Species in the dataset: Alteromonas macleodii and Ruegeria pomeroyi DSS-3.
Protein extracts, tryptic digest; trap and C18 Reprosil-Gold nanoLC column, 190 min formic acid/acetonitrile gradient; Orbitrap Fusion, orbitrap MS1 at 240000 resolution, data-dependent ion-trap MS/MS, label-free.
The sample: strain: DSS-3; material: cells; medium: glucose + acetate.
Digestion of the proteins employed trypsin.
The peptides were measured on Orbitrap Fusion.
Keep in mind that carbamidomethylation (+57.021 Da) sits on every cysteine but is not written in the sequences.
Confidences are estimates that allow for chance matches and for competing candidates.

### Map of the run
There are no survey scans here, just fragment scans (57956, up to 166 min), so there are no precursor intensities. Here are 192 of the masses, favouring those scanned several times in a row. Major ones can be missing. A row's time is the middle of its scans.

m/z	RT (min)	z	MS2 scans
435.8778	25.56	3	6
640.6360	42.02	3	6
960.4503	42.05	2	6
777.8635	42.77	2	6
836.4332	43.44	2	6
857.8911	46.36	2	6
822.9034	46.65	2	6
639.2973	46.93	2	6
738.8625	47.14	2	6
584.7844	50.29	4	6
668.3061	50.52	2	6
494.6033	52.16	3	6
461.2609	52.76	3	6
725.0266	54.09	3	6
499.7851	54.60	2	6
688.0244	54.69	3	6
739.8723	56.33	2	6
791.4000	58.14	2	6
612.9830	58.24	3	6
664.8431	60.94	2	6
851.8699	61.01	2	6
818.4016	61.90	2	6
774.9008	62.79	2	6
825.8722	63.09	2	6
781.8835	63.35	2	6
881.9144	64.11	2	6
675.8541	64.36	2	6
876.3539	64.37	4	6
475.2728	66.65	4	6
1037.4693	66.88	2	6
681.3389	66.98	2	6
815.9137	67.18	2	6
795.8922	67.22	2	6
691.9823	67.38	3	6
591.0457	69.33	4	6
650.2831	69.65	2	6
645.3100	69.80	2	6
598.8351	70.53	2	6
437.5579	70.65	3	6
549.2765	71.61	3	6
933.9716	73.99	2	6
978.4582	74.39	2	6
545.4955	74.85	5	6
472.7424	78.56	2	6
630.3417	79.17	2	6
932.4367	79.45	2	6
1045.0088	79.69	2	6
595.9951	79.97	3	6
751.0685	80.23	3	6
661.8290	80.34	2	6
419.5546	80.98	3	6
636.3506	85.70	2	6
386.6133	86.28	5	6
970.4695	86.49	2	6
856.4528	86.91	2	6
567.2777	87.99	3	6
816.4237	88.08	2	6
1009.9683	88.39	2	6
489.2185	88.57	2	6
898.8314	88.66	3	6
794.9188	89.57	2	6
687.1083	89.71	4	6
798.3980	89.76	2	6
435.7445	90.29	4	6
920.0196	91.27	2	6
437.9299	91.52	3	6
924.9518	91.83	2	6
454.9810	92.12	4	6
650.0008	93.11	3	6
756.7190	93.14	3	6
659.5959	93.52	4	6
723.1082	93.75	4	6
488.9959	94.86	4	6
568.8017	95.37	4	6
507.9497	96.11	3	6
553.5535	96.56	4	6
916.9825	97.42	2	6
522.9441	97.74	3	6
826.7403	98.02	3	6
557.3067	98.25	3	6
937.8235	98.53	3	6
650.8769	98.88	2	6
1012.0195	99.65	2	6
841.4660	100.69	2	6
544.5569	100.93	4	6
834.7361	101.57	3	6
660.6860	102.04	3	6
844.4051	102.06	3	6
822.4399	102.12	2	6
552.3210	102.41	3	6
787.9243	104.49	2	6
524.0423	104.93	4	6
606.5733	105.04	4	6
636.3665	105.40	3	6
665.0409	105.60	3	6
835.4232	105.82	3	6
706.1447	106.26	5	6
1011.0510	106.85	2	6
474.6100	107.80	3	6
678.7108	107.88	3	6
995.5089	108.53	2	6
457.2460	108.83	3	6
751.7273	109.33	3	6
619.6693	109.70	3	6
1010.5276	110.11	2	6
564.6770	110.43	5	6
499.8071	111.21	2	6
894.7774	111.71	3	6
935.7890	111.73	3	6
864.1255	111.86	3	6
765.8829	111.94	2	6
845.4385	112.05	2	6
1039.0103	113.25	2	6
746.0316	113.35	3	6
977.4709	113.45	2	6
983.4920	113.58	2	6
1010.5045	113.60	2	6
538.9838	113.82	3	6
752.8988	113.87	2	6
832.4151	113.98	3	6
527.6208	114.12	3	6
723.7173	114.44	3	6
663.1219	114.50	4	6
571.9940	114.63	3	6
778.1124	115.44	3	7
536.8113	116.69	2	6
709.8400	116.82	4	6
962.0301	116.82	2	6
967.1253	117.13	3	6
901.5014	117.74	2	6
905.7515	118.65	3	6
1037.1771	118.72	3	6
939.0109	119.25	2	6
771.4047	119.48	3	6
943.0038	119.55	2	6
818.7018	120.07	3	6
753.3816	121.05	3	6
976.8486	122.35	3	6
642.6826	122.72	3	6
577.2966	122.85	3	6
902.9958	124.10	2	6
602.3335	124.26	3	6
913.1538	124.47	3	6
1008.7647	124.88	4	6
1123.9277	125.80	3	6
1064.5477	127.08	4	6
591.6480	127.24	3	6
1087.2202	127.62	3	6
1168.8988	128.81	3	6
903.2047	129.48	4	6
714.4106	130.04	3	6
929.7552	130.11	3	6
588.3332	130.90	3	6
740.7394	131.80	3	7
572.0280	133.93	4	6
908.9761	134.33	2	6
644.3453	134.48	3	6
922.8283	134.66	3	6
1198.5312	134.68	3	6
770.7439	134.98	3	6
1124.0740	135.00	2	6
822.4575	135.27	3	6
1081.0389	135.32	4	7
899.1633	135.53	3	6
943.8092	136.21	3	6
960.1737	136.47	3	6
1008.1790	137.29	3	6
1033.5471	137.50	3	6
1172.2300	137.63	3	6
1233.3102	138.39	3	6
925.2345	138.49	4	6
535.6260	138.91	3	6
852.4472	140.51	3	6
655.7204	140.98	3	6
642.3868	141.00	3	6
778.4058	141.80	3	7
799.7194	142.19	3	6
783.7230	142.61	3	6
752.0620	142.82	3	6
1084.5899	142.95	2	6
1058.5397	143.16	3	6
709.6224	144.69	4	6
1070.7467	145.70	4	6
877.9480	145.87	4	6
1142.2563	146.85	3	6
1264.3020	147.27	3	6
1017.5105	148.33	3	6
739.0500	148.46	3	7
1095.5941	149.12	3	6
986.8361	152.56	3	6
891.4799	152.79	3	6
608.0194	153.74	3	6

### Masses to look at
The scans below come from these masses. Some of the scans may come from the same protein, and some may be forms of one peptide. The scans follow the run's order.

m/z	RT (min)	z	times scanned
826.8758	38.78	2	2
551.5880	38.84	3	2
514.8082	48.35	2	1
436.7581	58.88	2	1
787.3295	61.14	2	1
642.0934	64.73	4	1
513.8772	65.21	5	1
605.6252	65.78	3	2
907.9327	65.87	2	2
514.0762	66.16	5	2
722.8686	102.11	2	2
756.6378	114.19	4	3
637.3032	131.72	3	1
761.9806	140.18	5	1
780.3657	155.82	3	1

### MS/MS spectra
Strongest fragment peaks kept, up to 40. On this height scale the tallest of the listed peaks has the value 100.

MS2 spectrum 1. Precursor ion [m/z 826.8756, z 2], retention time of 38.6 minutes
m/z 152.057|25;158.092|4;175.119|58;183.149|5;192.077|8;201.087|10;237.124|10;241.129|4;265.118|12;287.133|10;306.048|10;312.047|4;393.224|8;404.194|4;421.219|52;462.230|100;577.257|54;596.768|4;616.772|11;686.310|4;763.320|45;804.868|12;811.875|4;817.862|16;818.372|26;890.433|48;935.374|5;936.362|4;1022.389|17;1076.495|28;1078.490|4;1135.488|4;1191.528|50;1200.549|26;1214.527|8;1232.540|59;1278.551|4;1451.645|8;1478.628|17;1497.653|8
Call: YTRPISGDADDSAER (confident)
Peak annotations: 462.23 -> y4; 1232.54 -> y12; 175.12 -> y1; 577.26 -> y5; 421.22 -> b3; 1191.53 -> b11; 890.43 -> b8; 763.32 -> y7; 1076.50 -> b10; 818.37 -> precursor-NH3²⁺; 1022.39 -> y10; 1478.63 -> b14; 265.12 -> b2; 616.77 -> y12²⁺; 237.12 -> a2; 287.13 -> y2-NH3; 201.09 -> internal AE; 393.22 -> a3; 1214.53 -> y12-H2O; 935.37 -> y9; 158.09 -> y1-NH3; 1135.49 -> y11; 686.31 -> y13-NH3²⁺; 404.19 -> b3-NH3; 1278.55 -> b12

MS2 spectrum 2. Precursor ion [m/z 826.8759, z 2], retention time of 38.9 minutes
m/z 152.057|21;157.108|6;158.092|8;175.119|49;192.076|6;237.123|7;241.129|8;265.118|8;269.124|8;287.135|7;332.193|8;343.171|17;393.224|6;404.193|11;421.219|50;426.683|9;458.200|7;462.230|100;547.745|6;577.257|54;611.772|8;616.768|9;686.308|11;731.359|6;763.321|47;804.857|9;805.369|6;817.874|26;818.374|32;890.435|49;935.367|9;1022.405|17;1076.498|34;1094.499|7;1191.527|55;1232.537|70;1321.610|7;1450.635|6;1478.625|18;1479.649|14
Same precursor as scan 1 and at about the same time. Recurring here: scan 1's y1, y4, y5, y7, y9, y10, y12 and y12²⁺.
Call: YTRPISGDADDSAER (confident)
Peak annotations: 462.23 -> y4; 1232.54 -> y12; 1191.53 -> b11; 577.26 -> y5; 421.22 -> b3; 890.44 -> b8; 175.12 -> y1; 763.32 -> y7; 1076.50 -> b10; 818.37 -> precursor-H2O²⁺ isotope; 817.87 -> precursor-H2O²⁺; 1478.63 -> b14; 1022.41 -> y10; 686.31 -> y13-NH3²⁺; 404.19 -> b3-NH3; 935.37 -> y9; 616.77 -> y12²⁺; 265.12 -> b2; 158.09 -> y1-NH3; 287.14 -> y2-NH3; 237.12 -> a2; 1450.64 -> a14; 157.11 -> y1-H2O; 393.22 -> a3

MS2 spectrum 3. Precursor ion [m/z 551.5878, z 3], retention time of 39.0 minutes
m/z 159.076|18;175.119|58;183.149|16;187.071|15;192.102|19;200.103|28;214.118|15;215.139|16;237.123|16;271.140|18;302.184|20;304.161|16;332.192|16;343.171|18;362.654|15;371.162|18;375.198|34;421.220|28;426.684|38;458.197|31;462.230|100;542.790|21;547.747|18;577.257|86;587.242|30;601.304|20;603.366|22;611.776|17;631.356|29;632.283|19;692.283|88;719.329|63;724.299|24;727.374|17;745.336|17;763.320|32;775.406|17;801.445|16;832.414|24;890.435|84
The same neutral mass as scan 2, at another charge and at about the same time. The peaks in common include that scan's b3, b8, y1, y4, y5 and y7.
Call: YTRPISGDADDSAER (confident)
Peak annotations: 462.23 -> y4; 692.28 -> y6; 577.26 -> y5; 890.44 -> b8; 175.12 -> y1; 375.20 -> y3; 763.32 -> y7; 631.36 -> b5; 421.22 -> b3; 159.08 -> internal SA; 775.41 -> b7; 237.12 -> a2; 304.16 -> y2; 187.07 -> internal DA

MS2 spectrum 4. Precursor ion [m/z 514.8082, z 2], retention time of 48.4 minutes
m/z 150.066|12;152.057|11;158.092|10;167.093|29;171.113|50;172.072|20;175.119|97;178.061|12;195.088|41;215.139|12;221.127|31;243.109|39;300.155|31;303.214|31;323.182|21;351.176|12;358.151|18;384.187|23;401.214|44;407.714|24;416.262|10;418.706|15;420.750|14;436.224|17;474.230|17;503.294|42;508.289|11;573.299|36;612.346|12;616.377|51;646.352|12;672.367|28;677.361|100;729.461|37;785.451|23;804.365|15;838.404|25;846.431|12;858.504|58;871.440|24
Call: AVELLAEKR (confident)
Peak annotations: 175.12 -> y1; 858.50 -> y7; 616.38 -> y5; 171.11 -> b2; 503.29 -> y4; 729.46 -> y6; 300.16 -> b3; 303.21 -> y2; 420.75 -> y7-H2O²⁺; 158.09 -> y1-NH3
Further peaks fit a co-eluting peptide: NGALVVSPDR (2+, m/z 514.28): 172.07 -> b2; 243.11 -> b3; 474.23 -> y4; 573.30 -> y5; 672.37 -> y6; 785.45 -> y7

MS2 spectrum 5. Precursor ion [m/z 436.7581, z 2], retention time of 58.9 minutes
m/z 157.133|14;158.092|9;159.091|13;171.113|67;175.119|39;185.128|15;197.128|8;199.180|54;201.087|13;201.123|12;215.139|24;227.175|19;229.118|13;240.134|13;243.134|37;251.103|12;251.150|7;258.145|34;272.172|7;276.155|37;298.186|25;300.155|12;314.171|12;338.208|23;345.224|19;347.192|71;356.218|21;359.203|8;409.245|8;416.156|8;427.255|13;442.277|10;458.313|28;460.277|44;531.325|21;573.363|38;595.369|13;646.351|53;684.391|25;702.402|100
Relative to scan 4, this peptide measures about 156.10 Da lighter. The peaks in common include scan 4's b2 and b3. Shifted by that mass: that scan's y4 to 347.19 (y3 here), y5 to 460.28 (y4 here), y6 to 573.36 (y5 here), y7 to 702.40 (y6 here).
Call: AVELLAEK (confident)
Peak annotations: 702.40 -> y6; 347.19 -> y3; 171.11 -> b2; 199.18 -> internal LL-CO; 460.28 -> y4; 573.36 -> y5; 243.13 -> internal EL; 276.16 -> y2; 258.15 -> y2-H2O; 684.39 -> y6-H2O; 215.14 -> internal EL-CO; 338.21 -> internal ELL-H2O; 356.22 -> internal ELL; 227.18 -> internal LL; 185.13 -> internal LA; 157.13 -> internal LA-CO; 229.12 -> internal VE; 427.26 -> internal ELLA; 201.09 -> internal AE; 314.17 -> internal LAE; 201.12 -> internal VE-CO; 300.16 -> b3

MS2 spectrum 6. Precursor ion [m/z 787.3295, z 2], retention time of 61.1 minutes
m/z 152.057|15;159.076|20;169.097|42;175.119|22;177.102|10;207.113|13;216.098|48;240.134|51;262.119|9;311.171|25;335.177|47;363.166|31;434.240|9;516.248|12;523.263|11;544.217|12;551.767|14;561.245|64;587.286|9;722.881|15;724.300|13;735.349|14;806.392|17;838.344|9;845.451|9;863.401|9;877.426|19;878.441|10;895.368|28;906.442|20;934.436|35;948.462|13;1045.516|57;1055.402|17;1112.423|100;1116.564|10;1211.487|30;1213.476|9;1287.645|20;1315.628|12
Call: TGGFVGCGNYPECR (confident)
Peak annotations: 1112.42 -> y9; 561.25 -> y4; 216.10 -> b3; 363.17 -> b4; 1211.49 -> y10; 895.37 -> y7; 175.12 -> y1; 159.08 -> b2; 1055.40 -> y8; 724.30 -> y5; 544.22 -> y4-NH3; 838.34 -> y6; 262.12 -> internal GGF

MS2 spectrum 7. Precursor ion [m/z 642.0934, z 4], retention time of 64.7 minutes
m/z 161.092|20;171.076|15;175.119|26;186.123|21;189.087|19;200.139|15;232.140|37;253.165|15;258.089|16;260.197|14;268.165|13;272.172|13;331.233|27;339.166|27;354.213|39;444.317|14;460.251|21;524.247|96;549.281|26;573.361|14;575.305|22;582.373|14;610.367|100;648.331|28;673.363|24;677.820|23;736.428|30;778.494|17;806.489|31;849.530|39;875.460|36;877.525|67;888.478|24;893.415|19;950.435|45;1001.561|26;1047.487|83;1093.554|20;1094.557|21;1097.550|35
Call: AAAKPLKELGEHPEHGGAVNVLDGR (possible)
Peak annotations: 232.14 -> y2; 175.12 -> y1; 673.36 -> y6; 186.12 -> a3; 460.25 -> y4; 268.17 -> b6-NH3²⁺
Further peaks fit a co-eluting peptide: STDNQYEIAIK (2+, m/z 641.32): 189.09 -> b2; 260.20 -> y2; 331.23 -> y3; 444.32 -> y4; 573.36 -> y5; 736.43 -> y6; 1093.55 -> y9

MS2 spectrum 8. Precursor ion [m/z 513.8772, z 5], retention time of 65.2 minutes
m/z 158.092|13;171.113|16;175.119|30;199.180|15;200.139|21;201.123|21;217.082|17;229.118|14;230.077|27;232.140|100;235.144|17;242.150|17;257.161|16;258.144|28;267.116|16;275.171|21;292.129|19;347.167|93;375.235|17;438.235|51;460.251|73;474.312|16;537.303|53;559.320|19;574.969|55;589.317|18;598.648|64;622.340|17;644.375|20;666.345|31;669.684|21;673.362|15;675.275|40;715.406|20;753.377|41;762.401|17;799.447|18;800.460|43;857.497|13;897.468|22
Call: AAAKPLKELGEHPEHGGAVNVLDGR (probable)
Peak annotations: 232.14 -> y2; 347.17 -> y3; 460.25 -> y4; 598.65 -> b18³⁺; 574.97 -> b17³⁺; 175.12 -> y1; 258.14 -> internal KE; 897.47 -> b18²⁺; 669.68 -> b20³⁺; 201.12 -> internal LD-CO; 200.14 -> internal AK; 559.32 -> y5; 171.11 -> internal LG; 673.36 -> y6; 229.12 -> internal LD; 158.09 -> y1-NH3

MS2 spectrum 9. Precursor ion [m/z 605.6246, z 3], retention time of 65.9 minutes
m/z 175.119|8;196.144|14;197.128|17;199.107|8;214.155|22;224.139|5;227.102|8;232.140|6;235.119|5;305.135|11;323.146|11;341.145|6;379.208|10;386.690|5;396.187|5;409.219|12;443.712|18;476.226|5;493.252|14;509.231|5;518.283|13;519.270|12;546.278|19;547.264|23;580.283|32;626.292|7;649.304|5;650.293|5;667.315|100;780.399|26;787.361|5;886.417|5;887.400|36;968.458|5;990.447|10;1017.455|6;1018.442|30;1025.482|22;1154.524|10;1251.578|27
Call: QIGQHPEGGMISSNFGR (confident)
Peak annotations: 667.32 -> y6; 887.40 -> b9-NH3; 580.28 -> y5; 1018.44 -> b10-NH3; 1251.58 -> y12; 780.40 -> y7; 547.26 -> b5-NH3; 1025.48 -> y10; 214.16 -> a2; 546.28 -> b5-H2O; 443.71 -> b9-H2O²⁺; 493.25 -> y4; 409.22 -> b4-H2O; 323.15 -> internal GQH; 1154.52 -> y11; 379.21 -> y3; 175.12 -> y1; 227.10 -> internal PE; 199.11 -> internal PE-CO; 626.29 -> y12²⁺; 1017.46 -> b10-H2O; 341.15 -> internal PEGG; 232.14 -> y2; 886.42 -> b9-H2O; 386.69 -> b7-H2O²⁺; 650.29 -> y6-NH3; 649.30 -> y6-H2O; 787.36 -> y15²⁺; 224.14 -> b2-H2O; 476.23 -> y4-NH3; 235.12 -> internal HP; 509.23 -> b10-H2O²⁺; 968.46 -> y9

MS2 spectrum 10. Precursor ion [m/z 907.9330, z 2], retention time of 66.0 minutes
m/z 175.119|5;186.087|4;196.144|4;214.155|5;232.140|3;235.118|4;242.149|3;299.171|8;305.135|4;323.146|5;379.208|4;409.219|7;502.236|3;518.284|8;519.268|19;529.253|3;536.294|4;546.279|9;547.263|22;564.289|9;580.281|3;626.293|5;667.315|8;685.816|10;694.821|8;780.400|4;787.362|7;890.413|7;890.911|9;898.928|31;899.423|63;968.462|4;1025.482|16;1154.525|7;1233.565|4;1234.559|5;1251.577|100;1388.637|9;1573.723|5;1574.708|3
Same neutral mass as scan 9, in a different charge state and at about the same time. Shared peaks include that scan's y6, y7, y9, y10, y11, y12, y12²⁺ and y15²⁺.
Call: QIGQHPEGGMISSNFGR (confident)
Peak annotations: 1251.58 -> y12; 899.42 -> precursor-NH3²⁺; 898.93 -> precursor-H2O²⁺; 547.26 -> b5-NH3; 1025.48 -> y10; 685.82 -> y13-H2O²⁺; 546.28 -> b5-H2O; 1388.64 -> y13; 564.29 -> b5; 667.32 -> y6; 299.17 -> b3; 694.82 -> y13²⁺; 787.36 -> y15²⁺; 409.22 -> b4-H2O; 1154.53 -> y11; 214.16 -> a2; 323.15 -> internal GQH; 626.29 -> y12²⁺; 175.12 -> y1; 1573.72 -> y15; 1234.56 -> y12-NH3; 1233.57 -> y12-H2O; 536.29 -> a5; 186.09 -> internal GQ; 968.46 -> y9; 780.40 -> y7; 235.12 -> internal HP; 379.21 -> y3; 242.15 -> b2; 580.28 -> y5; 232.14 -> y2

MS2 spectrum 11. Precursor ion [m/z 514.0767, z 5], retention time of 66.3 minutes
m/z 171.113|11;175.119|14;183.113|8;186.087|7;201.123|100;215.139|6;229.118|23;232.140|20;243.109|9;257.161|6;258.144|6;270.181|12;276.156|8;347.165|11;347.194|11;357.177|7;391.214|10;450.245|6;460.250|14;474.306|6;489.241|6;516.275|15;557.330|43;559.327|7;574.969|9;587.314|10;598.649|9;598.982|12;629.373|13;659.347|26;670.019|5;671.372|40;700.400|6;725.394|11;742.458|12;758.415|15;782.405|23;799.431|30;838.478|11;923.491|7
Call: AAAKPLKELGEHPEHGGAVNVLDGR isolated at M+1 (probable)
Peak annotations: 232.14 -> y2; 460.25 -> y4; 175.12 -> y1; 598.98 -> b18³⁺ isotope; 347.17 -> y3; 598.65 -> b18³⁺; 574.97 -> b17³⁺; 559.33 -> y5

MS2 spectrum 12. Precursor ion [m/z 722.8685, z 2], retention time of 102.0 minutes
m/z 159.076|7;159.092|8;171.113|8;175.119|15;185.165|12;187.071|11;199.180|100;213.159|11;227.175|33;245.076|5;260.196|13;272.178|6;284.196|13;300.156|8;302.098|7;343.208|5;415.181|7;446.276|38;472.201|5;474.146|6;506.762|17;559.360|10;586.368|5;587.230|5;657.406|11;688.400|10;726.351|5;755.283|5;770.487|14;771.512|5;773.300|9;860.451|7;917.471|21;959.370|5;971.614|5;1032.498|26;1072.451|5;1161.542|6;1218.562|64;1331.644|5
Call: LLGEDGGDEIWLK (confident)
Peak annotations: 199.18 -> a2; 1218.56 -> y11; 446.28 -> y3; 227.18 -> b2; 1032.50 -> y9; 917.47 -> y8; 284.20 -> b3; 260.20 -> y2; 187.07 -> internal GE; 559.36 -> y4; 688.40 -> y5; 300.16 -> internal LGE; 171.11 -> internal LG; 159.09 -> imm(W); 415.18 -> internal LGED; 159.08 -> internal GE-CO; 302.10 -> internal GED; 860.45 -> y7; 1161.54 -> y10; 1331.64 -> y12; 245.08 -> internal ED

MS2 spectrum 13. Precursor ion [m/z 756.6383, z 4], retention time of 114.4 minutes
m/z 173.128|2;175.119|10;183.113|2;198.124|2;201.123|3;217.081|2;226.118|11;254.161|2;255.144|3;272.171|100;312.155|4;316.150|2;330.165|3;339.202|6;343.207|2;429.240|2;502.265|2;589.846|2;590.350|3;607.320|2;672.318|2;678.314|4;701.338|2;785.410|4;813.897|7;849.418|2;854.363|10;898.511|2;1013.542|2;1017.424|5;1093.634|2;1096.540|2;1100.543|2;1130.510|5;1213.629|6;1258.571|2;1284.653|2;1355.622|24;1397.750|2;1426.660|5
Call: ISEVLDKLDEALAPQLYPPREDGSDPR (probable)
Peak annotations: 272.17 -> y2; 226.12 -> internal PQ; 175.12 -> y1; 813.90 -> y14²⁺; 1213.63 -> b11; 339.20 -> internal PQL; 312.16 -> b3-H2O; 201.12 -> b2; 255.14 -> y2-NH3; 330.17 -> b3; 316.15 -> internal SEV; 254.16 -> y2-H2O; 173.13 -> a2; 502.27 -> internal PQLY; 217.08 -> internal SE; 1013.54 -> b9; 1397.75 -> b13; 849.42 -> y15²⁺; 183.11 -> b2-H2O; 198.12 -> internal PQ-CO; 607.32 -> b11²⁺; 701.34 -> y12²⁺

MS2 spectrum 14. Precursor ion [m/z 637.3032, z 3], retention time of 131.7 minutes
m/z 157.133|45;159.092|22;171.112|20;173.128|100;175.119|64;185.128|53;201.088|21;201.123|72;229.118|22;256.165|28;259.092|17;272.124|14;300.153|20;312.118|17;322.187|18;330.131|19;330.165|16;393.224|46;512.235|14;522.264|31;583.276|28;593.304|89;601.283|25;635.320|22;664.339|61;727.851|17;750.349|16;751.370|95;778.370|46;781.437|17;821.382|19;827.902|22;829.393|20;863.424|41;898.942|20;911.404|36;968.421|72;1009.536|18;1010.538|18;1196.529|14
Call: SLEEAALDLGCSAAEAFR (confident)
Peak annotations: 173.13 -> a2; 751.37 -> y7; 593.30 -> y5; 201.12 -> b2; 968.42 -> y9; 175.12 -> y1; 664.34 -> y6; 185.13 -> internal AL; 393.22 -> y3; 157.13 -> internal AL-CO; 911.40 -> y8; 522.26 -> y4; 583.28 -> b6-H2O; 256.17 -> internal AAL; 601.28 -> b6; 229.12 -> internal LD; 201.09 -> internal EA; 171.11 -> internal LG; 300.15 -> internal ALD; 829.39 -> b8; 330.13 -> internal EEA; 322.19 -> y2; 312.12 -> internal EEA-H2O; 259.09 -> internal EE; 330.17 -> b3; 512.24 -> b5-H2O; 1196.53 -> y11; 272.12 -> internal EAA

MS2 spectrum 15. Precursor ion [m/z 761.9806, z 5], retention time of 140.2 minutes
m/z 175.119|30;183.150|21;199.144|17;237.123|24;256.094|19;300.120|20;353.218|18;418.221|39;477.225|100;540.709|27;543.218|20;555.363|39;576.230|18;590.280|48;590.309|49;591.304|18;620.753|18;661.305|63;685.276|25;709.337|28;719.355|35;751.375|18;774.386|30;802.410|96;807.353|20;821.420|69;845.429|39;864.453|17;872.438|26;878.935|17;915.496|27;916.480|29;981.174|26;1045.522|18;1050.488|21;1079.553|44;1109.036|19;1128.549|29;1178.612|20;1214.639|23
Call: FGPYLMHQLPDEAKPIYANLKDPSDVFEIGMNR (possible)
Peak annotations: 477.23 -> y4; 590.31 -> y5; 719.36 -> y6; 175.12 -> y1; 709.34 -> b6
Further peaks fit a co-eluting peptide: GSEVGAHILSGAVLDPCGLDALIPDWKEK (4+, m/z 762.64): 751.38 -> b8; 802.41 -> y6; 915.50 -> y7; 1079.55 -> b12; 1178.61 -> b13; 1214.64 -> y10

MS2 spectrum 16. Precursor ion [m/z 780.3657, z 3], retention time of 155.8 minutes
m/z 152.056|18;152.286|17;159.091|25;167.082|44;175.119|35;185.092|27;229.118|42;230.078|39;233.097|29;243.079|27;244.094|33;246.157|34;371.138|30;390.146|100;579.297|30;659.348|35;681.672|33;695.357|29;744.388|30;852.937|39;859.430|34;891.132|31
Call: no confident match

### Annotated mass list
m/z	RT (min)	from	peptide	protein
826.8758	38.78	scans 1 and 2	YTRPISGDADDSAER	topA
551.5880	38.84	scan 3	YTRPISGDADDSAER	topA
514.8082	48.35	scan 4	AVELLAEKR	topA
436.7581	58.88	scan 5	AVELLAEK	topA
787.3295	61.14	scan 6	TGGFVGCGNYPECR	topA
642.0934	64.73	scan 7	AAAKPLKELGEHPEHGGAVNVLDGR (uncertain)	topA, if the peptide is right
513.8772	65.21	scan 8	AAAKPLKELGEHPEHGGAVNVLDGR	topA
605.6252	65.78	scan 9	QIGQHPEGGMISSNFGR	topA
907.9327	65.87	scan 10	QIGQHPEGGMISSNFGR	topA
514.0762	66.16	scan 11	AAAKPLKELGEHPEHGGAVNVLDGR isolated at M+1	topA
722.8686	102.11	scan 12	LLGEDGGDEIWLK	topA
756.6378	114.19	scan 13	ISEVLDKLDEALAPQLYPPREDGSDPR	topA
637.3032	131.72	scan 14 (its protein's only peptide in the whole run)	SLEEAALDLGCSAAEAFR	potI (rests on one peptide)
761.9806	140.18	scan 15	FGPYLMHQLPDEAKPIYANLKDPSDVFEIGMNR (uncertain)	topA, if the peptide is right
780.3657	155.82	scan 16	unknown	-

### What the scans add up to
- Scans 1, 2, 3, 4, 5, 6, 8, 9, 10, 11, 12 and 13: 8 peptides of DNA topoisomerase 1 (topA, Q5LNX4). These scans cover residues 599-625, 642-683, 731-747, 781-789 and 798-822 of its 880 residues. Scans 7 and 15 may belong here too.